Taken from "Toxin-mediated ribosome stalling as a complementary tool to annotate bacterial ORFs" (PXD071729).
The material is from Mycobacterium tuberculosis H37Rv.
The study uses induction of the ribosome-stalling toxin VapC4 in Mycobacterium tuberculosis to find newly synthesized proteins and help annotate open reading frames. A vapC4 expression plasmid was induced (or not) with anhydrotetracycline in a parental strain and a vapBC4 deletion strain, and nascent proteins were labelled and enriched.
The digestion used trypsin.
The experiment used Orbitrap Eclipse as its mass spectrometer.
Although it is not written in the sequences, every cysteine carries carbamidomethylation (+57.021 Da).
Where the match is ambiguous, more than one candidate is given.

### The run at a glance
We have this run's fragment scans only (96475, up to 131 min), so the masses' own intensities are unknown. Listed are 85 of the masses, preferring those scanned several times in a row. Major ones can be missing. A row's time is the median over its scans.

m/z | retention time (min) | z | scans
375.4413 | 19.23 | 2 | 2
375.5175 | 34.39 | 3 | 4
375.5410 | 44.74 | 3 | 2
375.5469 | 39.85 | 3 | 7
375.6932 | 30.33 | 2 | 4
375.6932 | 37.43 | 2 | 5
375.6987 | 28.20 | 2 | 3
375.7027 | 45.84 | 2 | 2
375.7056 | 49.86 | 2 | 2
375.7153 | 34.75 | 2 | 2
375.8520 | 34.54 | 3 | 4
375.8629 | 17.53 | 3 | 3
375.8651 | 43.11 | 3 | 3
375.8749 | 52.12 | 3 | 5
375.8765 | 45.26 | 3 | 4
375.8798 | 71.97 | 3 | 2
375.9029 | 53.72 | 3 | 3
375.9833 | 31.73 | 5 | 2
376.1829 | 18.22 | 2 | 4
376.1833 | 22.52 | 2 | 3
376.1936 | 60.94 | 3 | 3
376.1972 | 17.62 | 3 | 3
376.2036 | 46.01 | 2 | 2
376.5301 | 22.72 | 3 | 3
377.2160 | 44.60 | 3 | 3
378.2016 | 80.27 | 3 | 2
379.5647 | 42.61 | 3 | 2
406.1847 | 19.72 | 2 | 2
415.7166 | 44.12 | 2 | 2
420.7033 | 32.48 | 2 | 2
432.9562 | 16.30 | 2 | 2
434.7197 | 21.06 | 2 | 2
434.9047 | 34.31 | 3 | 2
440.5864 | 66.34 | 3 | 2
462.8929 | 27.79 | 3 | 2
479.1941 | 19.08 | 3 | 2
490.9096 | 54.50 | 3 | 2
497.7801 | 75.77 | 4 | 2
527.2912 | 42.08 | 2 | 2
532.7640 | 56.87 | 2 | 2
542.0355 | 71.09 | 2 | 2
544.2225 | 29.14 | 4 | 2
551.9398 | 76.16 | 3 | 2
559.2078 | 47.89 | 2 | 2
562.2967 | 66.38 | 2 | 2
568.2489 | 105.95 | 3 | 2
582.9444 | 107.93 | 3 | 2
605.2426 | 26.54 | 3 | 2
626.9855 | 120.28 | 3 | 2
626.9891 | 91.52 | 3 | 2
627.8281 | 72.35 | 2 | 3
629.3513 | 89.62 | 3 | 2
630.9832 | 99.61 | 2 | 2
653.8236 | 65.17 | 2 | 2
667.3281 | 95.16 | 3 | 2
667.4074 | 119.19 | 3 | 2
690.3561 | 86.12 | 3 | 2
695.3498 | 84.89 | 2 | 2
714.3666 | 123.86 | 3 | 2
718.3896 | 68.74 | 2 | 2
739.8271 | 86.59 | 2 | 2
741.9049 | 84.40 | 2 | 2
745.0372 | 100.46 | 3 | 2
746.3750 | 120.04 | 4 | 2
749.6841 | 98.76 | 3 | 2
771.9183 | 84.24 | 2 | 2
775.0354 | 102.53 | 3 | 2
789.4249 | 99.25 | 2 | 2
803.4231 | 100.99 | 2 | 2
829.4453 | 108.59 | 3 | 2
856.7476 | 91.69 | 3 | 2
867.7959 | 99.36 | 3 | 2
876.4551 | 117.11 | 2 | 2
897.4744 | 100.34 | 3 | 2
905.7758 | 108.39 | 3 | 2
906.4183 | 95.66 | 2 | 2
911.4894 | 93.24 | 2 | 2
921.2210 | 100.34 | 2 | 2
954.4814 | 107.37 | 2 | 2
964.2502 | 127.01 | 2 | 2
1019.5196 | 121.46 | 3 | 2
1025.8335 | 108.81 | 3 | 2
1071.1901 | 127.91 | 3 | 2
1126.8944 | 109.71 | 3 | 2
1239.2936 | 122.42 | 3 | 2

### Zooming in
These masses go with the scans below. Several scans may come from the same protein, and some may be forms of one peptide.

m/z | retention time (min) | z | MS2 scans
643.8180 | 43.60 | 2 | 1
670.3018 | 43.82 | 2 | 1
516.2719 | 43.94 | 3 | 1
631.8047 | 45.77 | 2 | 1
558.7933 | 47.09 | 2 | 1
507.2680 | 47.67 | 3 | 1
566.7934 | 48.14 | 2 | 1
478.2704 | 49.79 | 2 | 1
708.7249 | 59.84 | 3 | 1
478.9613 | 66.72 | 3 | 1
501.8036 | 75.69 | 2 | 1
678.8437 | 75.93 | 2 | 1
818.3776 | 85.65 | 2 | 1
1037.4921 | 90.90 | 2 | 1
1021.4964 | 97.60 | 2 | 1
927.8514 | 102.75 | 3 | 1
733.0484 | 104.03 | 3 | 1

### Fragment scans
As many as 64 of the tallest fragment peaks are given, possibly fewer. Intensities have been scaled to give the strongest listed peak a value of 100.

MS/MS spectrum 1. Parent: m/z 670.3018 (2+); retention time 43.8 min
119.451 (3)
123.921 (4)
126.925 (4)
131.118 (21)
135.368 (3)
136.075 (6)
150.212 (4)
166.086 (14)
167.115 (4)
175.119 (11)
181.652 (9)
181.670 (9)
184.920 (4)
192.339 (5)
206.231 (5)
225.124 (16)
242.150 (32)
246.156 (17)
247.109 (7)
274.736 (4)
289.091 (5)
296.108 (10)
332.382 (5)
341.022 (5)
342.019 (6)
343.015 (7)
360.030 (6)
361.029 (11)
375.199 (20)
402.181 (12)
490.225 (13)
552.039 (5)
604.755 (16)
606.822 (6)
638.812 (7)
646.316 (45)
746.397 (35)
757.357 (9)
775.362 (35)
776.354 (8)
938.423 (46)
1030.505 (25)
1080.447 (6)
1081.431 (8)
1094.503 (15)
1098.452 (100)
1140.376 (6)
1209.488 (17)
Proposed peptide: LQCYEGVDEAR
Certainty: 99%
Protein: AAA+ ATPase domain-containing protein (Rv2426c, P71922)
Explained peaks:
119.451 (3) = ?
123.921 (4) = ?
126.925 (4) = ?
131.118 (21) = ?
135.368 (3) = ?
136.075 (6) = immonium Y
150.212 (4) = ?
166.086 (14) = ?
167.115 (4) = ?
175.119 (11) = y1
181.652 (9) = ?
181.670 (9) = ?
184.920 (4) = ?
192.339 (5) = ?
206.231 (5) = ?
225.124 (16) = b2-NH3
242.150 (32) = b2
246.156 (17) = y2
247.109 (7) = ?
274.736 (4) = ?
289.091 (5) = ?
296.108 (10) = ?
332.382 (5) = ?
341.022 (5) = ?
342.019 (6) = ?
343.015 (7) = ?
360.030 (6) = ?
361.029 (11) = ?
375.199 (20) = y3
402.181 (12) = b3
490.225 (13) = y4
552.039 (5) = ?
604.755 (16) = y10-H2O++
606.822 (6) = ?
638.812 (7) = ?
646.316 (45) = y6
746.397 (35) = ?
757.357 (9) = ?
775.362 (35) = y7
776.354 (8) = ?
938.423 (46) = y8
1030.505 (25) = ?
1080.447 (6) = y9-H2O
1081.431 (8) = y9-NH3
1094.503 (15) = ?
1098.452 (100) = y9
1140.376 (6) = ?
1209.488 (17) = y10-NH3

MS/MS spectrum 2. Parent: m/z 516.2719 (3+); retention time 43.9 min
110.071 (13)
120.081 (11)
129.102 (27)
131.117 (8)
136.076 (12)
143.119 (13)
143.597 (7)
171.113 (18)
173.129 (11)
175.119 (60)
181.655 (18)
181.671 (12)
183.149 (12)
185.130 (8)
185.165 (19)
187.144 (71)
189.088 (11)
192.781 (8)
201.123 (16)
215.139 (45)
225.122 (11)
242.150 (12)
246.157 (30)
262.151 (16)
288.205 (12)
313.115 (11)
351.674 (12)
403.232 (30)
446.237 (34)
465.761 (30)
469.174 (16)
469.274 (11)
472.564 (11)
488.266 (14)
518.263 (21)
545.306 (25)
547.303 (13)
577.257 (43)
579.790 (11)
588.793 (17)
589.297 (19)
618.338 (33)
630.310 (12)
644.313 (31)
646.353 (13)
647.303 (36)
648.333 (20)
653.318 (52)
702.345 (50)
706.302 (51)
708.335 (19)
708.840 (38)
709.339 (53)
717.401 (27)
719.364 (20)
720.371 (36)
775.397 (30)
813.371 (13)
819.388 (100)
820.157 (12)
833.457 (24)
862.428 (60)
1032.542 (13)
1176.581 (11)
Proposed peptide: YRNIAVQPTEEAR
Certainty: 99%
Protein: DNA-directed RNA polymerase subunit beta' (rpoC, P9WGY7)
Explained peaks:
110.071 (13) = ?
120.081 (11) = ?
129.102 (27) = ?
131.117 (8) = ?
136.076 (12) = immonium Y
143.119 (13) = ?
143.597 (7) = ?
171.113 (18) = ?
173.129 (11) = ?
175.119 (60) = y1
181.655 (18) = ?
181.671 (12) = ?
183.149 (12) = ?
185.130 (8) = ?
185.165 (19) = ?
187.144 (71) = ?
189.088 (11) = ?
192.781 (8) = ?
201.123 (16) = ?
215.139 (45) = ?
225.122 (11) = ?
242.150 (12) = ?
246.157 (30) = y2
262.151 (16) = ?
288.205 (12) = ?
313.115 (11) = ?
351.674 (12) = y6++
403.232 (30) = ?
446.237 (34) = ?
465.761 (30) = ?
469.174 (16) = ?
469.274 (11) = ?
472.564 (11) = ?
488.266 (14) = ?
518.263 (21) = ?
545.306 (25) = ?
547.303 (13) = b4
577.257 (43) = ?
579.790 (11) = ?
588.793 (17) = ?
589.297 (19) = ?
618.338 (33) = b5
630.310 (12) = ?
644.313 (31) = ?
646.353 (13) = ?
647.303 (36) = ?
648.333 (20) = ?
653.318 (52) = ?
702.345 (50) = y6
706.302 (51) = ?
708.335 (19) = ?
708.840 (38) = ?
709.339 (53) = ?
717.401 (27) = b6
719.364 (20) = ?
720.371 (36) = ?
775.397 (30) = ?
813.371 (13) = y7-NH3
819.388 (100) = ?
820.157 (12) = ?
833.457 (24) = ?
862.428 (60) = ?
1032.542 (13) = ?
1176.581 (11) = ?
Apparently also in the isolation window: IQEGSGLSKEDIDR, charge 3, m/z 516.26; its peaks: b2 = 242.150, y3 = 403.232, y5 = 647.303, y6 = 775.397, y7 = 862.428, y11 = 1176.581

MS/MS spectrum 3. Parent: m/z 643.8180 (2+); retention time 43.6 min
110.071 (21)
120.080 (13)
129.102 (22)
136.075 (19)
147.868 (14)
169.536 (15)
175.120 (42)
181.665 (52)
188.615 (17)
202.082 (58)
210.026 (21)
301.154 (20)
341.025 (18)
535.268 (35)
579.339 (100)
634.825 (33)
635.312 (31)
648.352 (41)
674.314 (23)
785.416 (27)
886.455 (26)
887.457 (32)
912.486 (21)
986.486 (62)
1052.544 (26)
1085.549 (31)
Proposed peptide: SNVSNHLSCLR
Certainty: 99%
Protein: HTH-type transcriptional regulator CmtR (cmtR, P9WMI9)
Explained peaks:
110.071 (21) = immonium H
120.080 (13) = ?
129.102 (22) = ?
136.075 (19) = ?
147.868 (14) = ?
169.536 (15) = ?
175.120 (42) = y1
181.665 (52) = ?
188.615 (17) = ?
202.082 (58) = b2
210.026 (21) = ?
301.154 (20) = b3
341.025 (18) = ?
535.268 (35) = y4
579.339 (100) = ?
634.825 (33) = parent-H2O++
635.312 (31) = parent-NH3++
648.352 (41) = y5
674.314 (23) = ?
785.416 (27) = y6
886.455 (26) = ?
887.457 (32) = ?
912.486 (21) = ?
986.486 (62) = y8
1052.544 (26) = ?
1085.549 (31) = y9

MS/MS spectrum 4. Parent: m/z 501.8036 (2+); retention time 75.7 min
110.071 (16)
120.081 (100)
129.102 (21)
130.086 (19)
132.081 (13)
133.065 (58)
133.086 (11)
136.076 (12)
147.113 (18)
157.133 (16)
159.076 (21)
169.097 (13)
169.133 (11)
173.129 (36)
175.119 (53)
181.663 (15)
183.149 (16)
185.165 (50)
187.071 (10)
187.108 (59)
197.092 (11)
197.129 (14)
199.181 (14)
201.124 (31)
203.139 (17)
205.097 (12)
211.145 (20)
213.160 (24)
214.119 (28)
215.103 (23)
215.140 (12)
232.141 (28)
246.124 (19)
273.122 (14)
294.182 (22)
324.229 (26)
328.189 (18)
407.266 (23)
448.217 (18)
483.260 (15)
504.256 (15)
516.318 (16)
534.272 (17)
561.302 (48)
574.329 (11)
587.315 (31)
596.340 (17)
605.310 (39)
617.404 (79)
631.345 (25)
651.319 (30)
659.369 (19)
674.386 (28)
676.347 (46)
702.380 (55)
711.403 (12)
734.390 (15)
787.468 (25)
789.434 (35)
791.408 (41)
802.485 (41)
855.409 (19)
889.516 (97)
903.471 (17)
Proposed peptide: ISGQPLLFK
Certainty: 99%
Protein: Ribonuclease VapC30 (vapC30, P9WF77)
Explained peaks:
110.071 (16) = ?
120.081 (100) = immonium F
129.102 (21) = y1-H2O
130.086 (19) = y1-NH3
132.081 (13) = ?
133.065 (58) = ?
133.086 (11) = ?
136.076 (12) = ?
147.113 (18) = y1
157.133 (16) = ?
159.076 (21) = ?
169.097 (13) = ?
169.133 (11) = ?
173.129 (36) = a2
175.119 (53) = ?
181.663 (15) = ?
183.149 (16) = ?
185.165 (50) = ?
187.071 (10) = ?
187.108 (59) = ?
197.092 (11) = ?
197.129 (14) = ?
199.181 (14) = ?
201.124 (31) = b2
203.139 (17) = ?
205.097 (12) = ?
211.145 (20) = ?
213.160 (24) = ?
214.119 (28) = ?
215.103 (23) = ?
215.140 (12) = ?
232.141 (28) = ?
246.124 (19) = ?
273.122 (14) = int. SGQ
294.182 (22) = y2
324.229 (26) = int. PLL
328.189 (18) = ?
407.266 (23) = y3
448.217 (18) = ?
483.260 (15) = b5
504.256 (15) = ?
516.318 (16) = ?
534.272 (17) = ?
561.302 (48) = ?
574.329 (11) = ?
587.315 (31) = ?
596.340 (17) = b6
605.310 (39) = ?
617.404 (79) = y5
631.345 (25) = ?
651.319 (30) = ?
659.369 (19) = ?
674.386 (28) = ?
676.347 (46) = ?
702.380 (55) = ?
711.403 (12) = ?
734.390 (15) = ?
787.468 (25) = ?
789.434 (35) = ?
791.408 (41) = ?
802.485 (41) = y7
855.409 (19) = ?
889.516 (97) = y8
903.471 (17) = ?

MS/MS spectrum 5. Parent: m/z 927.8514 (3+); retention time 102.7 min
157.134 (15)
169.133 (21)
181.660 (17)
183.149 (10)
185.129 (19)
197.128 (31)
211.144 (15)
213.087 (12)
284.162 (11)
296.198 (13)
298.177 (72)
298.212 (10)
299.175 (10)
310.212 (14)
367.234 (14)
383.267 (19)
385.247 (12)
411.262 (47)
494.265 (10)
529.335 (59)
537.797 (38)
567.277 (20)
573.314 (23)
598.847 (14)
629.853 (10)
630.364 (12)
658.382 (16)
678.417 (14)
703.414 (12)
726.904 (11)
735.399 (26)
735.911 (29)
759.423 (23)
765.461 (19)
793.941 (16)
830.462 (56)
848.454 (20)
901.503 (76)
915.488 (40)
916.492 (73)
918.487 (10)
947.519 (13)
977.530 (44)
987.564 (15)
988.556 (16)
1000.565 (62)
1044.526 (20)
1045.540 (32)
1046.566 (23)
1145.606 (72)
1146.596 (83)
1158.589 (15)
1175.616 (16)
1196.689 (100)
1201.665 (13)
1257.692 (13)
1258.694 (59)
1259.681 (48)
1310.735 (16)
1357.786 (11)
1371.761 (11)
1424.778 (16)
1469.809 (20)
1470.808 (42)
Proposed peptide: TPVIPVASPDPALVNNPVVAATEPSVVK
Certainty: 99%
Protein: Serine protease Rv3671c (Rv3671c, P9WHR9)
Explained peaks:
157.134 (15) = ?
169.133 (21) = int. PV-CO
181.660 (17) = ?
183.149 (10) = int. IP-CO
185.129 (19) = ?
197.128 (31) = int. PV
211.144 (15) = int. IP
213.087 (12) = int. PD
284.162 (11) = int. PSV
296.198 (13) = int. PVV
298.177 (72) = b3
298.212 (10) = ?
299.175 (10) = ?
310.212 (14) = int. PVI
367.234 (14) = int. PVVA
383.267 (19) = a4
385.247 (12) = ?
411.262 (47) = b4
494.265 (10) = int. PDPAL
529.335 (59) = y5
537.797 (38) = ?
567.277 (20) = int. PVASPD
573.314 (23) = ?
598.847 (14) = y12++
629.853 (10) = ?
630.364 (12) = ?
658.382 (16) = y6
678.417 (14) = b7
703.414 (12) = ?
726.904 (11) = ?
735.399 (26) = ?
735.911 (29) = ?
759.423 (23) = y7
765.461 (19) = b8
793.941 (16) = ?
830.462 (56) = y8
848.454 (20) = ?
901.503 (76) = y9
915.488 (40) = ?
916.492 (73) = ?
918.487 (10) = ?
947.519 (13) = ?
977.530 (44) = b10
987.564 (15) = ?
988.556 (16) = ?
1000.565 (62) = y10
1044.526 (20) = ?
1045.540 (32) = ?
1046.566 (23) = ?
1145.606 (72) = b12
1146.596 (83) = ?
1158.589 (15) = ?
1175.616 (16) = ?
1196.689 (100) = y12
1201.665 (13) = ?
1257.692 (13) = ?
1258.694 (59) = b13
1259.681 (48) = ?
1310.735 (16) = y13
1357.786 (11) = b14
1371.761 (11) = ?
1424.778 (16) = y14
1469.809 (20) = ?
1470.808 (42) = ?
Apparently also in the isolation window: ALLSPLLTEPDTVVSAAR, charge 2, m/z 927.02; its peaks: b2 = 185.129, b3 = 298.212, b4 = 385.247, y7 = 703.414, y9 = 915.488, y10 = 1044.526

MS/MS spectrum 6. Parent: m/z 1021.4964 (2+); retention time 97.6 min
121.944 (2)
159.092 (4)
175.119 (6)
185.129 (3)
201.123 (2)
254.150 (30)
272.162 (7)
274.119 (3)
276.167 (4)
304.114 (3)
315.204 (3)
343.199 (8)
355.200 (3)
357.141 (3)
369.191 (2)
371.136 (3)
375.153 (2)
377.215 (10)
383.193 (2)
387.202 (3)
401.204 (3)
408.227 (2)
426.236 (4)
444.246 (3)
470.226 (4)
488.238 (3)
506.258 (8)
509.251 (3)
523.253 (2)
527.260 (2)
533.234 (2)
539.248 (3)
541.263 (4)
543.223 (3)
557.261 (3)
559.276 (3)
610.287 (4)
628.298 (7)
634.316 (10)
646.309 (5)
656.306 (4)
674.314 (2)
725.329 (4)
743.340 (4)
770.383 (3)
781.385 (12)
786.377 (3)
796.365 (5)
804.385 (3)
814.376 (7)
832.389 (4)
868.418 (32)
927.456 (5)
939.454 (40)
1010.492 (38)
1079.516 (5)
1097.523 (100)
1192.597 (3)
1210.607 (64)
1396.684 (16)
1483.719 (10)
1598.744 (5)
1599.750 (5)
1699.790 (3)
Proposed peptide: ASLATDSWLSAASFQETTR
Certainty: 99%
Protein: DNA-directed RNA polymerase subunit beta' (rpoC, P9WGY7)
Explained peaks:
121.944 (2) = ?
159.092 (4) = immonium W
175.119 (6) = y1
185.129 (3) = int. LA
201.123 (2) = int. SL
254.150 (30) = b3-H2O
272.162 (7) = b3
274.119 (3) = int. SW
276.167 (4) = y2
304.114 (3) = int. TDS
315.204 (3) = a4
343.199 (8) = b4
355.200 (3) = ?
357.141 (3) = ?
369.191 (2) = int. SWL-H2O
371.136 (3) = ?
375.153 (2) = int. ATDS
377.215 (10) = y3
383.193 (2) = ?
387.202 (3) = int. SWL
401.204 (3) = int. LATD
408.227 (2) = ?
426.236 (4) = b5-H2O
444.246 (3) = b5
470.226 (4) = ?
488.238 (3) = ?
506.258 (8) = y4
509.251 (3) = ?
523.253 (2) = ?
527.260 (2) = ?
533.234 (2) = ?
539.248 (3) = ?
541.263 (4) = b6-H2O
543.223 (3) = ?
557.261 (3) = ?
559.276 (3) = b6
610.287 (4) = ?
628.298 (7) = b7-H2O
634.316 (10) = y5
646.309 (5) = b7
656.306 (4) = ?
674.314 (2) = ?
725.329 (4) = ?
743.340 (4) = ?
770.383 (3) = ?
781.385 (12) = y6
786.377 (3) = ?
796.365 (5) = ?
804.385 (3) = a8
814.376 (7) = b8-H2O
832.389 (4) = b8
868.418 (32) = y7
927.456 (5) = b9-H2O
939.454 (40) = y8
1010.492 (38) = y9
1079.516 (5) = y10-H2O
1097.523 (100) = y10
1192.597 (3) = y11-H2O
1210.607 (64) = y11
1396.684 (16) = y12
1483.719 (10) = y13
1598.744 (5) = y14
1599.750 (5) = y14 iso1
1699.790 (3) = y15

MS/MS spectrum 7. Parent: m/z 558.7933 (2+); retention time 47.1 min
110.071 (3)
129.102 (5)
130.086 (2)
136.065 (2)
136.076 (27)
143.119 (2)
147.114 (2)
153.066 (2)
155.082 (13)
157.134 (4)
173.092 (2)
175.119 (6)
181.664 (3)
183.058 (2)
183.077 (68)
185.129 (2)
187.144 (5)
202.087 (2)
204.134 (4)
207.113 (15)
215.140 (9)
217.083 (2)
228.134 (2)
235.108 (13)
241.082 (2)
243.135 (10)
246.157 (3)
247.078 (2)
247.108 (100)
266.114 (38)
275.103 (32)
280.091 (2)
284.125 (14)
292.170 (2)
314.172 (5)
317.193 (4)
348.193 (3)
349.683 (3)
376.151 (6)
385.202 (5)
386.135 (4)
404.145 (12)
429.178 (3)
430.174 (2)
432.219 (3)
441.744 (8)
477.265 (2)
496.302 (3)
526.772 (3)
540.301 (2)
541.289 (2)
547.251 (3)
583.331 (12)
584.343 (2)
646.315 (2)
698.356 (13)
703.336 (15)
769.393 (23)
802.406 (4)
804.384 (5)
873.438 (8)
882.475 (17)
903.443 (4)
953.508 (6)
Proposed peptide: YALADSHLAR
Certainty: 99%
Protein: HTH-type transcriptional regulator CmtR (cmtR, P9WMI9)
Explained peaks:
110.071 (3) = immonium H
129.102 (5) = ?
130.086 (2) = ?
136.065 (2) = ?
136.076 (27) = immonium Y
143.119 (2) = ?
147.114 (2) = ?
153.066 (2) = ?
155.082 (13) = ?
157.134 (4) = ?
173.092 (2) = ?
175.119 (6) = y1
181.664 (3) = ?
183.058 (2) = ?
183.077 (68) = ?
185.129 (2) = ?
187.144 (5) = ?
202.087 (2) = ?
204.134 (4) = ?
207.113 (15) = a2
215.140 (9) = ?
217.083 (2) = ?
228.134 (2) = ?
235.108 (13) = b2
241.082 (2) = ?
243.135 (10) = ?
246.157 (3) = y2
247.078 (2) = ?
247.108 (100) = ?
266.114 (38) = ?
275.103 (32) = ?
280.091 (2) = ?
284.125 (14) = ?
292.170 (2) = y5++
314.172 (5) = ?
317.193 (4) = ?
348.193 (3) = b3
349.683 (3) = y6++
376.151 (6) = ?
385.202 (5) = y7++
386.135 (4) = ?
404.145 (12) = ?
429.178 (3) = ?
430.174 (2) = ?
432.219 (3) = ?
441.744 (8) = y8++
477.265 (2) = y9++
496.302 (3) = y4
526.772 (3) = ?
540.301 (2) = ?
541.289 (2) = ?
547.251 (3) = ?
583.331 (12) = y5
584.343 (2) = ?
646.315 (2) = ?
698.356 (13) = y6
703.336 (15) = ?
769.393 (23) = y7
802.406 (4) = ?
804.384 (5) = ?
873.438 (8) = ?
882.475 (17) = y8
903.443 (4) = ?
953.508 (6) = y9
Apparently also in the isolation window: LEAVGVDDAAR, charge 2, m/z 558.29; its peaks: b2 = 243.135, b3 = 314.172, y3 = 317.193, y4 = 432.219, y5 = 547.251, y6 = 646.315, y7 = 703.336, y8 = 802.406, y9 = 873.438

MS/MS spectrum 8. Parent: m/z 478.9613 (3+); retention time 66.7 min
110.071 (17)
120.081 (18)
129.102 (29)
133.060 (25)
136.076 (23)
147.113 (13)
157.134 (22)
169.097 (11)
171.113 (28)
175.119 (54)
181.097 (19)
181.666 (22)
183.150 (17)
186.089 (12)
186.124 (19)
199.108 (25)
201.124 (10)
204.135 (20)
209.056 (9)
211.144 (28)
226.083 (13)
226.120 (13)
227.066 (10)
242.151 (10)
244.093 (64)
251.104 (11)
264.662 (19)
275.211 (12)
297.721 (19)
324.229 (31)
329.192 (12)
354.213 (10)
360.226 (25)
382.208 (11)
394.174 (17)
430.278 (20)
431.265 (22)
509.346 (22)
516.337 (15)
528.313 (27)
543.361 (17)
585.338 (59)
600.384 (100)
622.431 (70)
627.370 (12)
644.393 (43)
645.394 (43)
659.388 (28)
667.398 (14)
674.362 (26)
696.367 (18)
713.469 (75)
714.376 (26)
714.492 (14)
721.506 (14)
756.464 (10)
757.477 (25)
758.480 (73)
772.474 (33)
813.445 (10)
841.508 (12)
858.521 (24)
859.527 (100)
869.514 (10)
Proposed peptide: LGKPLLVEGPAGVGK
Certainty: 99%
Protein: AAA+ ATPase domain-containing protein (Rv2426c, P71922)
Explained peaks:
110.071 (17) = ?
120.081 (18) = ?
129.102 (29) = y1-H2O
133.060 (25) = ?
136.076 (23) = ?
147.113 (13) = y1
157.134 (22) = ?
169.097 (11) = ?
171.113 (28) = b2
175.119 (54) = ?
181.097 (19) = ?
181.666 (22) = ?
183.150 (17) = ?
186.089 (12) = ?
186.124 (19) = y2-H2O
199.108 (25) = ?
201.124 (10) = ?
204.135 (20) = y2
209.056 (9) = ?
211.144 (28) = ?
226.083 (13) = ?
226.120 (13) = int. GPA
227.066 (10) = ?
242.151 (10) = ?
244.093 (64) = ?
251.104 (11) = ?
264.662 (19) = y6++
275.211 (12) = ?
297.721 (19) = ?
324.229 (31) = int. PLL
329.192 (12) = ?
354.213 (10) = ?
360.226 (25) = y4
382.208 (11) = int. PAGVG
394.174 (17) = ?
430.278 (20) = ?
431.265 (22) = y5
509.346 (22) = b5
516.337 (15) = ?
528.313 (27) = y6
543.361 (17) = ?
585.338 (59) = y7
600.384 (100) = ?
622.431 (70) = b6
627.370 (12) = ?
644.393 (43) = ?
645.394 (43) = ?
659.388 (28) = ?
667.398 (14) = ?
674.362 (26) = ?
696.367 (18) = y8-H2O
713.469 (75) = ?
714.376 (26) = y8
714.492 (14) = ?
721.506 (14) = b7
756.464 (10) = ?
757.477 (25) = ?
758.480 (73) = ?
772.474 (33) = ?
813.445 (10) = y9
841.508 (12) = ?
858.521 (24) = ?
859.527 (100) = ?
869.514 (10) = ?
Apparently also in the isolation window: DQIGLAIAR, charge 2, m/z 478.78; its peaks: y1 = 175.119, b2 = 244.093, y4 = 430.278, y5 = 543.361, y6 = 600.384, y7 = 713.469

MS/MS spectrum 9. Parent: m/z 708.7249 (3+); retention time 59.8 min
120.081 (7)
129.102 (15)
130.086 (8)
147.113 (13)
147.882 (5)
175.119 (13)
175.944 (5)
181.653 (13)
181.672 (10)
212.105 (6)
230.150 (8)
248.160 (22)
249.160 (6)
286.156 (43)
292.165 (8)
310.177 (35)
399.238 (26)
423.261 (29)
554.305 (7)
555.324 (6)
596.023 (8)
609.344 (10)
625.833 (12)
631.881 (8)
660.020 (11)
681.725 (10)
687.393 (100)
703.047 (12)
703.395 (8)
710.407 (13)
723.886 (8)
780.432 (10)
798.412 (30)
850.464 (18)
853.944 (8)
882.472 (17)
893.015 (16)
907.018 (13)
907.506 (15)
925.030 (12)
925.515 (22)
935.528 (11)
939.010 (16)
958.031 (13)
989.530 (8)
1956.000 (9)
Proposed peptide: RVVAEGGEPAAGRPVLM[+15.9949]GITK
Certainty: 90%
Protein: DNA-directed RNA polymerase subunit beta' (rpoC, P9WGY7)
Explained peaks:
120.081 (7) = b2-NH3++
129.102 (15) = y1-H2O
130.086 (8) = y1-NH3
147.113 (13) = y1
147.882 (5) = ?
175.119 (13) = ?
175.944 (5) = ?
181.653 (13) = ?
181.672 (10) = ?
212.105 (6) = ?
230.150 (8) = y2-H2O
248.160 (22) = y2
249.160 (6) = ?
286.156 (43) = ?
292.165 (8) = ?
310.177 (35) = ?
399.238 (26) = ?
423.261 (29) = ?
554.305 (7) = ?
555.324 (6) = b5
596.023 (8) = ?
609.344 (10) = ?
625.833 (12) = b13++
631.881 (8) = ?
660.020 (11) = ?
681.725 (10) = ?
687.393 (100) = parent-CH4SO+++
703.047 (12) = parent-NH3+++
703.395 (8) = ?
710.407 (13) = ?
723.886 (8) = b15++
780.432 (10) = b16++
798.412 (30) = b8
850.464 (18) = ?
853.944 (8) = b17++
882.472 (17) = b18++
893.015 (16) = ?
907.018 (13) = ?
907.506 (15) = ?
925.030 (12) = ?
925.515 (22) = ?
935.528 (11) = ?
939.010 (16) = b19++
958.031 (13) = ?
989.530 (8) = b20++
1956.000 (9) = ?

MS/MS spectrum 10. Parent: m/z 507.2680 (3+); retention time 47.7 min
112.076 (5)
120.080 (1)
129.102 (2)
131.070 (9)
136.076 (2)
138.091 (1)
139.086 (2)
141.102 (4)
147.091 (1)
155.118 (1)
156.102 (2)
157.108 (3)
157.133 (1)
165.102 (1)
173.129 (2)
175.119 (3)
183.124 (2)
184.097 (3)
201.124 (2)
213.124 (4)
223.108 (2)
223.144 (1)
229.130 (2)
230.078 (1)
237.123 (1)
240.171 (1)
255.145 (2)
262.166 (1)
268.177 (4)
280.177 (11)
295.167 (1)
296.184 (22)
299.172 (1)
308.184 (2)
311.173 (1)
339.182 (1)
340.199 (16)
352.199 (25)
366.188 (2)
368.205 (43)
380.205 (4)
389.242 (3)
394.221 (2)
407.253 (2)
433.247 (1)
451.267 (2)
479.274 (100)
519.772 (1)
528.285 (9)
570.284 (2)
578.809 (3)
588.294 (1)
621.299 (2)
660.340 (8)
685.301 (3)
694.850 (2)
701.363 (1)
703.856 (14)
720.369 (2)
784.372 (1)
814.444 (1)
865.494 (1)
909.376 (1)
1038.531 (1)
Proposed peptide: ISYTPQQEELRR
Certainty: 90%
Protein: Acyl-CoA dehydrogenase FadE26 (fadE26, I6YCA3)
Explained peaks:
112.076 (5) = ?
120.080 (1) = ?
129.102 (2) = ?
131.070 (9) = ?
136.076 (2) = immonium Y
138.091 (1) = ?
139.086 (2) = ?
141.102 (4) = ?
147.091 (1) = ?
155.118 (1) = ?
156.102 (2) = ?
157.108 (3) = y1-H2O
157.133 (1) = ?
165.102 (1) = ?
173.129 (2) = a2
175.119 (3) = y1
183.124 (2) = ?
184.097 (3) = ?
201.124 (2) = b2
213.124 (4) = ?
223.108 (2) = ?
223.144 (1) = ?
229.130 (2) = ?
230.078 (1) = ?
237.123 (1) = ?
240.171 (1) = ?
255.145 (2) = ?
262.166 (1) = ?
268.177 (4) = ?
280.177 (11) = ?
295.167 (1) = ?
296.184 (22) = ?
299.172 (1) = ?
308.184 (2) = ?
311.173 (1) = ?
339.182 (1) = ?
340.199 (16) = ?
352.199 (25) = ?
366.188 (2) = ?
368.205 (43) = ?
380.205 (4) = ?
389.242 (3) = ?
394.221 (2) = ?
407.253 (2) = ?
433.247 (1) = ?
451.267 (2) = ?
479.274 (100) = ?
519.772 (1) = y8-NH3++
528.285 (9) = y8++
570.284 (2) = ?
578.809 (3) = y9++
588.294 (1) = ?
621.299 (2) = ?
660.340 (8) = y10++
685.301 (3) = ?
694.850 (2) = y11-H2O++
701.363 (1) = ?
703.856 (14) = y11++
720.369 (2) = ?
784.372 (1) = ?
814.444 (1) = ?
865.494 (1) = ?
909.376 (1) = ?
1038.531 (1) = y8-NH3

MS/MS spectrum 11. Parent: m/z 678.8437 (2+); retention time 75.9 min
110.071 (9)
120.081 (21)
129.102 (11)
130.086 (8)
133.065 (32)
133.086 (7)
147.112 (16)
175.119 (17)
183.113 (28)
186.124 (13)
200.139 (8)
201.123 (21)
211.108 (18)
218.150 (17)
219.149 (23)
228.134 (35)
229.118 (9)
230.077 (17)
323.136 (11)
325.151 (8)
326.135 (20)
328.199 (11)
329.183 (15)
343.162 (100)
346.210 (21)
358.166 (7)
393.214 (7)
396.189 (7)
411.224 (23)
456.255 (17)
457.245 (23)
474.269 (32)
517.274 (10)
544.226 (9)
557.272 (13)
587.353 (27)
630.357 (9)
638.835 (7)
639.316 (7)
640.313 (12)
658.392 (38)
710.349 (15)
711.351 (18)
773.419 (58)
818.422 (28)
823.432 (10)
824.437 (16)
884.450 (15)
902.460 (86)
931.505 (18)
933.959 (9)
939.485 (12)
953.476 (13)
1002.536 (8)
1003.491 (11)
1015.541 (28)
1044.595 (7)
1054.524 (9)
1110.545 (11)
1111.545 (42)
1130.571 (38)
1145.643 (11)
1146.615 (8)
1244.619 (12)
Proposed peptide: VFGTELATEAYR
Certainty: 90%
Protein: Acyl-CoA dehydrogenase FadE26 (fadE26, I6YCA3)
Explained peaks:
110.071 (9) = ?
120.081 (21) = immonium F
129.102 (11) = ?
130.086 (8) = ?
133.065 (32) = ?
133.086 (7) = ?
147.112 (16) = ?
175.119 (17) = y1
183.113 (28) = ?
186.124 (13) = ?
200.139 (8) = ?
201.123 (21) = ?
211.108 (18) = ?
218.150 (17) = ?
219.149 (23) = a2
228.134 (35) = ?
229.118 (9) = ?
230.077 (17) = ?
323.136 (11) = ?
325.151 (8) = ?
326.135 (20) = ?
328.199 (11) = ?
329.183 (15) = ?
343.162 (100) = ?
346.210 (21) = ?
358.166 (7) = ?
393.214 (7) = ?
396.189 (7) = ?
411.224 (23) = ?
456.255 (17) = ?
457.245 (23) = ?
474.269 (32) = ?
517.274 (10) = ?
544.226 (9) = ?
557.272 (13) = ?
587.353 (27) = ?
630.357 (9) = ?
638.835 (7) = ?
639.316 (7) = y5
640.313 (12) = ?
658.392 (38) = ?
710.349 (15) = y6
711.351 (18) = ?
773.419 (58) = ?
818.422 (28) = ?
823.432 (10) = y7
824.437 (16) = ?
884.450 (15) = ?
902.460 (86) = ?
931.505 (18) = ?
933.959 (9) = ?
939.485 (12) = ?
953.476 (13) = ?
1002.536 (8) = ?
1003.491 (11) = ?
1015.541 (28) = ?
1044.595 (7) = ?
1054.524 (9) = ?
1110.545 (11) = y10
1111.545 (42) = ?
1130.571 (38) = ?
1145.643 (11) = ?
1146.615 (8) = ?
1244.619 (12) = ?
Apparently also in the isolation window: LNDLEDALQQAK, charge 2, m/z 679.35; its peaks: y1 = 147.112, y2 = 218.150, b2 = 228.134, b3 = 343.162, y3 = 346.210, y4 = 474.269, y5 = 587.353, y6 = 658.392, y7 = 773.419, y8 = 902.460, y9 = 1015.541, y10 = 1130.571, y11 = 1244.619

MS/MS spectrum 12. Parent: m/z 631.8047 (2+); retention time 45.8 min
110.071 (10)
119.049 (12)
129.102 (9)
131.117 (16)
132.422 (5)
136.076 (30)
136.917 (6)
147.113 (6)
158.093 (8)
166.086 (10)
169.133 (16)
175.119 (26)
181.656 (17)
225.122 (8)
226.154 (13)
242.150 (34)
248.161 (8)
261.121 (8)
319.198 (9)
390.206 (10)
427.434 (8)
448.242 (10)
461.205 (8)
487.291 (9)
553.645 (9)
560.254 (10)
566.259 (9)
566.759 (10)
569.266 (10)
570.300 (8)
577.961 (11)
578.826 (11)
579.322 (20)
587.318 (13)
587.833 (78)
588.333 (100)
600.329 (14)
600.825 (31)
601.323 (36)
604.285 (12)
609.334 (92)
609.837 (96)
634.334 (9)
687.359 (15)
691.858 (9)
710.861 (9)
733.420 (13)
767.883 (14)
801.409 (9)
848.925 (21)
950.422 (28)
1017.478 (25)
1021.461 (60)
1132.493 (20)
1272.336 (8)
Proposed peptide: IQAGSGDWEATK
Certainty: 99%
Protein: AAA+ ATPase domain-containing protein (Rv2426c, P71922)
Explained peaks:
110.071 (10) = ?
119.049 (12) = ?
129.102 (9) = y1-H2O
131.117 (16) = ?
132.422 (5) = ?
136.076 (30) = ?
136.917 (6) = ?
147.113 (6) = y1
158.093 (8) = ?
166.086 (10) = ?
169.133 (16) = ?
175.119 (26) = ?
181.656 (17) = ?
225.122 (8) = b2-NH3
226.154 (13) = ?
242.150 (34) = b2
248.161 (8) = y2
261.121 (8) = ?
319.198 (9) = y3
390.206 (10) = ?
427.434 (8) = ?
448.242 (10) = y4
461.205 (8) = ?
487.291 (9) = ?
553.645 (9) = ?
560.254 (10) = ?
566.259 (9) = y11-H2O++
566.759 (10) = y11-H2O++ iso1
569.266 (10) = ?
570.300 (8) = ?
577.961 (11) = ?
578.826 (11) = ?
579.322 (20) = ?
587.318 (13) = ?
587.833 (78) = ?
588.333 (100) = ?
600.329 (14) = ?
600.825 (31) = ?
601.323 (36) = ?
604.285 (12) = ?
609.334 (92) = ?
609.837 (96) = ?
634.334 (9) = ?
687.359 (15) = ?
691.858 (9) = ?
710.861 (9) = ?
733.420 (13) = ?
767.883 (14) = ?
801.409 (9) = ?
848.925 (21) = ?
950.422 (28) = y9
1017.478 (25) = ?
1021.461 (60) = y10
1132.493 (20) = y11-NH3
1272.336 (8) = ?

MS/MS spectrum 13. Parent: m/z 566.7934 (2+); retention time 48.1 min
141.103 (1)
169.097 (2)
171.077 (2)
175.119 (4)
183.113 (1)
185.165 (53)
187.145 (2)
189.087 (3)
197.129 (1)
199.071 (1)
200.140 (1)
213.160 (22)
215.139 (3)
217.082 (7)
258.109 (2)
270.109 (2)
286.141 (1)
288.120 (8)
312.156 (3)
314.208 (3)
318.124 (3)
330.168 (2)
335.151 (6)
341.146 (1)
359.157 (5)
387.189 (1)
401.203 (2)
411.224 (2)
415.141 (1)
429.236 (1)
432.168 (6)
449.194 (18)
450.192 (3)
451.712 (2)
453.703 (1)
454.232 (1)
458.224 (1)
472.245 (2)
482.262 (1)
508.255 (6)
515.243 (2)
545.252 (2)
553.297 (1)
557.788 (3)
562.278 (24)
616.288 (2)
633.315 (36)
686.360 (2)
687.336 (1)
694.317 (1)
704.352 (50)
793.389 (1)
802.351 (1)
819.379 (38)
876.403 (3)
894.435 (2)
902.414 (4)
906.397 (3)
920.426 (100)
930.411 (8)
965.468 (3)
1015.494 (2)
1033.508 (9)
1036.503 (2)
Proposed peptide: VLTDAAINCR
Certainty: 99%
Protein: DNA-directed RNA polymerase subunit beta' (rpoC, P9WGY7)
Explained peaks:
141.103 (1) = ?
169.097 (2) = ?
171.077 (2) = ?
175.119 (4) = y1
183.113 (1) = ?
185.165 (53) = a2
187.145 (2) = int. LT-CO
189.087 (3) = int. TD-CO
197.129 (1) = int. LT-H2O
199.071 (1) = int. TD-H2O
200.140 (1) = ?
213.160 (22) = b2
215.139 (3) = int. LT
217.082 (7) = int. TD
258.109 (2) = int. DAA
270.109 (2) = int. TDA-H2O
286.141 (1) = ?
288.120 (8) = int. TDA
312.156 (3) = int. LTD-H2O
314.208 (3) = b3
318.124 (3) = y2-NH3
330.168 (2) = int. LTD
335.151 (6) = y2
341.146 (1) = ?
359.157 (5) = int. TDAA
387.189 (1) = ?
401.203 (2) = int. LTDA
411.224 (2) = b4-H2O
415.141 (1) = ?
429.236 (1) = b4
432.168 (6) = y3-NH3
449.194 (18) = y3
450.192 (3) = ?
451.712 (2) = y8-H2O++
453.703 (1) = ?
454.232 (1) = ?
458.224 (1) = ?
472.245 (2) = ?
482.262 (1) = b5-H2O
508.255 (6) = y9-H2O++
515.243 (2) = ?
545.252 (2) = y4-NH3
553.297 (1) = b6-H2O
557.788 (3) = parent-H2O++
562.278 (24) = y4
616.288 (2) = y5-NH3
633.315 (36) = y5
686.360 (2) = ?
687.336 (1) = ?
694.317 (1) = ?
704.352 (50) = y6
793.389 (1) = ?
802.351 (1) = y7-NH3
819.379 (38) = y7
876.403 (3) = ?
894.435 (2) = ?
902.414 (4) = y8-H2O
906.397 (3) = ?
920.426 (100) = y8
930.411 (8) = ?
965.468 (3) = ?
1015.494 (2) = y9-H2O
1033.508 (9) = y9
1036.503 (2) = ?

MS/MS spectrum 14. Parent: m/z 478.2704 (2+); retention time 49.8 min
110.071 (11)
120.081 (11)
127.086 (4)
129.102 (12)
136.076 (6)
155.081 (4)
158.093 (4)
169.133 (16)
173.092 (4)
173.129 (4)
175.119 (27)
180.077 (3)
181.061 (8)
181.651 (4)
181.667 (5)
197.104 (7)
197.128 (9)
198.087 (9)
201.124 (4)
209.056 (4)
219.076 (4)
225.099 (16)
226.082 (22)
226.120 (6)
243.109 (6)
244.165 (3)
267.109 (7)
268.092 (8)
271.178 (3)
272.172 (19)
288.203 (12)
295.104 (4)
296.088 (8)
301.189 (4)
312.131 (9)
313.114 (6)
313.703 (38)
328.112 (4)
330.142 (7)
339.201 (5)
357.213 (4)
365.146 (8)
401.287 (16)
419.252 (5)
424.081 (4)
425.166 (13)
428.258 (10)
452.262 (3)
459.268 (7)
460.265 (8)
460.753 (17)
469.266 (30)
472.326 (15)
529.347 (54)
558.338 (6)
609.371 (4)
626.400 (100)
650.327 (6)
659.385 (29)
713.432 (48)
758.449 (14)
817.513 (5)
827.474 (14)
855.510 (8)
Proposed peptide: QNSPGALLR
Certainty: 99%
Protein: Acyl-CoA dehydrogenase FadE26 (fadE26, I6YCA3)
Explained peaks:
110.071 (11) = ?
120.081 (11) = ?
127.086 (4) = int. PG-CO
129.102 (12) = ?
136.076 (6) = ?
155.081 (4) = int. PG
158.093 (4) = y1-NH3
169.133 (16) = ?
173.092 (4) = ?
173.129 (4) = ?
175.119 (27) = y1
180.077 (3) = ?
181.061 (8) = ?
181.651 (4) = ?
181.667 (5) = ?
197.104 (7) = ?
197.128 (9) = ?
198.087 (9) = ?
201.124 (4) = ?
209.056 (4) = ?
219.076 (4) = ?
225.099 (16) = b2-H2O
226.082 (22) = b2-NH3
226.120 (6) = int. PGA
243.109 (6) = b2
244.165 (3) = ?
267.109 (7) = ?
268.092 (8) = ?
271.178 (3) = y2-NH3
272.172 (19) = ?
288.203 (12) = y2
295.104 (4) = ?
296.088 (8) = ?
301.189 (4) = ?
312.131 (9) = b3-H2O
313.114 (6) = b3-NH3
313.703 (38) = y6++
328.112 (4) = ?
330.142 (7) = b3
339.201 (5) = int. PGAL
357.213 (4) = ?
365.146 (8) = ?
401.287 (16) = y3
419.252 (5) = ?
424.081 (4) = ?
425.166 (13) = ?
428.258 (10) = ?
452.262 (3) = ?
459.268 (7) = ?
460.265 (8) = ?
460.753 (17) = ?
469.266 (30) = parent-H2O++
472.326 (15) = y4
529.347 (54) = y5
558.338 (6) = ?
609.371 (4) = y6-NH3
626.400 (100) = y6
650.327 (6) = b7-H2O
659.385 (29) = ?
713.432 (48) = y7
758.449 (14) = ?
817.513 (5) = ?
827.474 (14) = y8
855.510 (8) = ?

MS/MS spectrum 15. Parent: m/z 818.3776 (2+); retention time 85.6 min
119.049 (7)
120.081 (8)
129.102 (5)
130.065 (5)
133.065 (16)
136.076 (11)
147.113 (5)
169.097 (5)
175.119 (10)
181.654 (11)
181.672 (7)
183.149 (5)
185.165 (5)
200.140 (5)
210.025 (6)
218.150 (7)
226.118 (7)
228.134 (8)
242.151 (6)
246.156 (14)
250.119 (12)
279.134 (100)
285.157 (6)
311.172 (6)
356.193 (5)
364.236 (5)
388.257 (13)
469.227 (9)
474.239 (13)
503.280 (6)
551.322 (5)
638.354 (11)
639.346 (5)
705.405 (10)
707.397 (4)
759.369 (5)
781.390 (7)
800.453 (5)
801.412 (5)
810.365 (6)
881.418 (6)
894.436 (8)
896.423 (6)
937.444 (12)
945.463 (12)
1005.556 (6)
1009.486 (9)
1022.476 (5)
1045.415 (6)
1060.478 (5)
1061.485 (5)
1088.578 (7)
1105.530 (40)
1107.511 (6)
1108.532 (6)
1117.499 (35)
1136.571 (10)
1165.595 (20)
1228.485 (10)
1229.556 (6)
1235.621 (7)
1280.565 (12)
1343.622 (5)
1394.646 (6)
Proposed peptide: AGLNYGDCFSYGLAK
Certainty: 99%
Protein: Ribonuclease VapC30 (vapC30, P9WF77)
Explained peaks:
119.049 (7) = ?
120.081 (8) = immonium F
129.102 (5) = y1-H2O
130.065 (5) = ?
133.065 (16) = ?
136.076 (11) = immonium Y
147.113 (5) = y1
169.097 (5) = ?
175.119 (10) = ?
181.654 (11) = ?
181.672 (7) = ?
183.149 (5) = ?
185.165 (5) = ?
200.140 (5) = y2-H2O
210.025 (6) = ?
218.150 (7) = y2
226.118 (7) = ?
228.134 (8) = ?
242.151 (6) = b3
246.156 (14) = ?
250.119 (12) = ?
279.134 (100) = ?
285.157 (6) = int. GLN
311.172 (6) = ?
356.193 (5) = b4
364.236 (5) = ?
388.257 (13) = y4
469.227 (9) = ?
474.239 (13) = ?
503.280 (6) = ?
551.322 (5) = y5
638.354 (11) = y6
639.346 (5) = ?
705.405 (10) = ?
707.397 (4) = ?
759.369 (5) = ?
781.390 (7) = ?
800.453 (5) = ?
801.412 (5) = ?
810.365 (6) = ?
881.418 (6) = ?
894.436 (8) = ?
896.423 (6) = ?
937.444 (12) = ?
945.463 (12) = ?
1005.556 (6) = ?
1009.486 (9) = ?
1022.476 (5) = ?
1045.415 (6) = ?
1060.478 (5) = y9
1061.485 (5) = y9 iso1
1088.578 (7) = ?
1105.530 (40) = ?
1107.511 (6) = ?
1108.532 (6) = ?
1117.499 (35) = y10
1136.571 (10) = ?
1165.595 (20) = ?
1228.485 (10) = ?
1229.556 (6) = ?
1235.621 (7) = ?
1280.565 (12) = y11
1343.622 (5) = ?
1394.646 (6) = ?

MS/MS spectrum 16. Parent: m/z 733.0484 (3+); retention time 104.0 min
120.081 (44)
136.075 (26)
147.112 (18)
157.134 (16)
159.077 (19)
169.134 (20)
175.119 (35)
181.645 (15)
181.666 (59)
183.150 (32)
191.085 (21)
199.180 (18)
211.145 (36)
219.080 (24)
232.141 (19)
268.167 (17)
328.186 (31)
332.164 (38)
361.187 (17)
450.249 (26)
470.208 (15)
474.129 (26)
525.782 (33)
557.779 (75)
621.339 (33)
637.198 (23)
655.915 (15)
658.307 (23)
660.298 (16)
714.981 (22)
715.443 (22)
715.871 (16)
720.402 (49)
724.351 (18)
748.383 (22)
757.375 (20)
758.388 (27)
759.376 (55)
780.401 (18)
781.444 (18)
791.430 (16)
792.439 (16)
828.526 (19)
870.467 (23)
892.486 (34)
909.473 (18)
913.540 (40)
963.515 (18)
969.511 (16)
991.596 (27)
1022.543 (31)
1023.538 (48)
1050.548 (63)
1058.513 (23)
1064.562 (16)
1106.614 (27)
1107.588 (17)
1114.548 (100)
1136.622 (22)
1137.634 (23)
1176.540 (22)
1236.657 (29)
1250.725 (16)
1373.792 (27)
Proposed peptide: LAETGYLPDTATATAVFLADR picked at isotope +1
Certainty: 99%
Protein: AAA+ ATPase domain-containing protein (Rv2426c, P71922)
Explained peaks:
120.081 (44) = immonium F
136.075 (26) = immonium Y
147.112 (18) = ?
157.134 (16) = a2
159.077 (19) = ?
169.134 (20) = ?
175.119 (35) = y1
181.645 (15) = ?
181.666 (59) = ?
183.150 (32) = ?
191.085 (21) = ?
199.180 (18) = ?
211.145 (36) = ?
219.080 (24) = ?
232.141 (19) = ?
268.167 (17) = ?
328.186 (31) = ?
332.164 (38) = ?
361.187 (17) = y3
450.249 (26) = ?
470.208 (15) = ?
474.129 (26) = ?
525.782 (33) = ?
557.779 (75) = ?
621.339 (33) = y5
637.198 (23) = ?
655.915 (15) = ?
658.307 (23) = ?
660.298 (16) = ?
714.981 (22) = ?
715.443 (22) = ?
715.871 (16) = y14-H2O++
720.402 (49) = y6
724.351 (18) = ?
748.383 (22) = b7
757.375 (20) = ?
758.388 (27) = ?
759.376 (55) = ?
780.401 (18) = ?
781.444 (18) = ?
791.430 (16) = y7
792.439 (16) = y7 iso1
828.526 (19) = ?
870.467 (23) = ?
892.486 (34) = y8
909.473 (18) = ?
913.540 (40) = ?
963.515 (18) = y9
969.511 (16) = ?
991.596 (27) = ?
1022.543 (31) = ?
1023.538 (48) = ?
1050.548 (63) = ?
1058.513 (23) = ?
1064.562 (16) = y10
1106.614 (27) = ?
1107.588 (17) = ?
1114.548 (100) = b11-H2O
1136.622 (22) = ?
1137.634 (23) = ?
1176.540 (22) = ?
1236.657 (29) = y12
1250.725 (16) = ?
1373.792 (27) = ?

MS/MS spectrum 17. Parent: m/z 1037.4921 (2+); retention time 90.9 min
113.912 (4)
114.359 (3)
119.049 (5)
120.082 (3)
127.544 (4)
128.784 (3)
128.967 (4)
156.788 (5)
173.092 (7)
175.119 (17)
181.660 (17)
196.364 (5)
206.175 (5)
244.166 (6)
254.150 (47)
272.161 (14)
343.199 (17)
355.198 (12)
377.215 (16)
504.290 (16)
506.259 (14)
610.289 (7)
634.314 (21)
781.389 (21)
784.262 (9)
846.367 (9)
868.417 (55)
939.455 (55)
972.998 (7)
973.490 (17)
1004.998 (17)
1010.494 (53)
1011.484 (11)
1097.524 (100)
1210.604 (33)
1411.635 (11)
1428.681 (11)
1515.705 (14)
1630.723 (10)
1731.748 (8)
Against scan 6, the neutral mass is about 31.99 Da heavier. The peaks in common include scan 6's y4, y5, y6, y7, y8, y9, y10 and y11. Moved by the same mass: that scan's y12 to 1428.681, y13 to 1515.705, y14 to 1630.723.
Proposed peptide: ASLATDSW[+31.9898]LSAASFQETTR
Certainty: 90%
Protein: DNA-directed RNA polymerase subunit beta' (rpoC, P9WGY7)
Explained peaks:
113.912 (4) = ?
114.359 (3) = ?
119.049 (5) = ?
120.082 (3) = immonium F
127.544 (4) = ?
128.784 (3) = ?
128.967 (4) = ?
156.788 (5) = ?
173.092 (7) = int. AT
175.119 (17) = y1
181.660 (17) = ?
196.364 (5) = ?
206.175 (5) = ?
244.166 (6) = a3
254.150 (47) = b3-H2O
272.161 (14) = b3
343.199 (17) = b4
355.198 (12) = ?
377.215 (16) = y3
504.290 (16) = ?
506.259 (14) = y4
610.289 (7) = ?
634.314 (21) = y5
781.389 (21) = y6
784.262 (9) = ?
846.367 (9) = b8-H2O
868.417 (55) = y7
939.455 (55) = y8
972.998 (7) = ?
973.490 (17) = ?
1004.998 (17) = ?
1010.494 (53) = y9
1011.484 (11) = ?
1097.524 (100) = y10
1210.604 (33) = y11
1411.635 (11) = y12-NH3
1428.681 (11) = y12
1515.705 (14) = y13
1630.723 (10) = y14
1731.748 (8) = ?

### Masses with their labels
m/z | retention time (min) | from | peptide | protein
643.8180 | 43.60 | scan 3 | SNVSNHLSCLR | cmtR
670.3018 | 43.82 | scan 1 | LQCYEGVDEAR | AAA+ ATPase domain-containing protein (P71922)
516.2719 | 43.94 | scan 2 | YRNIAVQPTEEAR | rpoC
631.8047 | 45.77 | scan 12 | IQAGSGDWEATK | AAA+ ATPase domain-containing protein (P71922)
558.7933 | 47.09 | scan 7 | YALADSHLAR | cmtR
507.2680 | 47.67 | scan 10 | ISYTPQQEELRR | fadE26
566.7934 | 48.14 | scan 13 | VLTDAAINCR | rpoC
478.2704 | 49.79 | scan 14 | QNSPGALLR | fadE26
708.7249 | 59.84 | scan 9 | RVVAEGGEPAAGRPVLM[+15.9949]GITK | rpoC
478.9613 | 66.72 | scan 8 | LGKPLLVEGPAGVGK | AAA+ ATPase domain-containing protein (P71922)
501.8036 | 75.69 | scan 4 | ISGQPLLFK | vapC30
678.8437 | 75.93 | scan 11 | VFGTELATEAYR | fadE26
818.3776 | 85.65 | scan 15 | AGLNYGDCFSYGLAK | vapC30
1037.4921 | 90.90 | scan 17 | ASLATDSW[+31.9898]LSAASFQETTR | rpoC
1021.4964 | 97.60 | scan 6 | ASLATDSWLSAASFQETTR | rpoC
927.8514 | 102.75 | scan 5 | TPVIPVASPDPALVNNPVVAATEPSVVK | Rv3671c
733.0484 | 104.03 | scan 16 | LAETGYLPDTATATAVFLADR picked at isotope +1 | AAA+ ATPase domain-containing protein (P71922)

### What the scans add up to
- Scans 1, 8, 12 and 16: 4 peptides of AAA+ ATPase domain-containing protein (Rv2426c, P71922). These scans cover residues 21-56, 74-84 and 98-109 of its 291 residues.
- Scans 2, 6, 9, 13 and 17: 4 peptides of DNA-directed RNA polymerase subunit beta' (rpoC, P9WGY7). These scans cover residues 1192-1241 and 1267-1279 of its 1316 residues.
- Scans 3 and 7: 2 peptides of HTH-type transcriptional regulator CmtR (cmtR, P9WMI9). These scans cover residues 49-59 and 75-84 of its 118 residues.
- Scans 4 and 15: 2 peptides of Ribonuclease VapC30 (vapC30, P9WF77). These scans cover residues 93-116 of its 131 residues.
- Scans 10, 11 and 14: 3 peptides of Acyl-CoA dehydrogenase FadE26 (fadE26, I6YCA3). These scans cover residues 3-14, 328-339 and 353-361 of its 400 residues.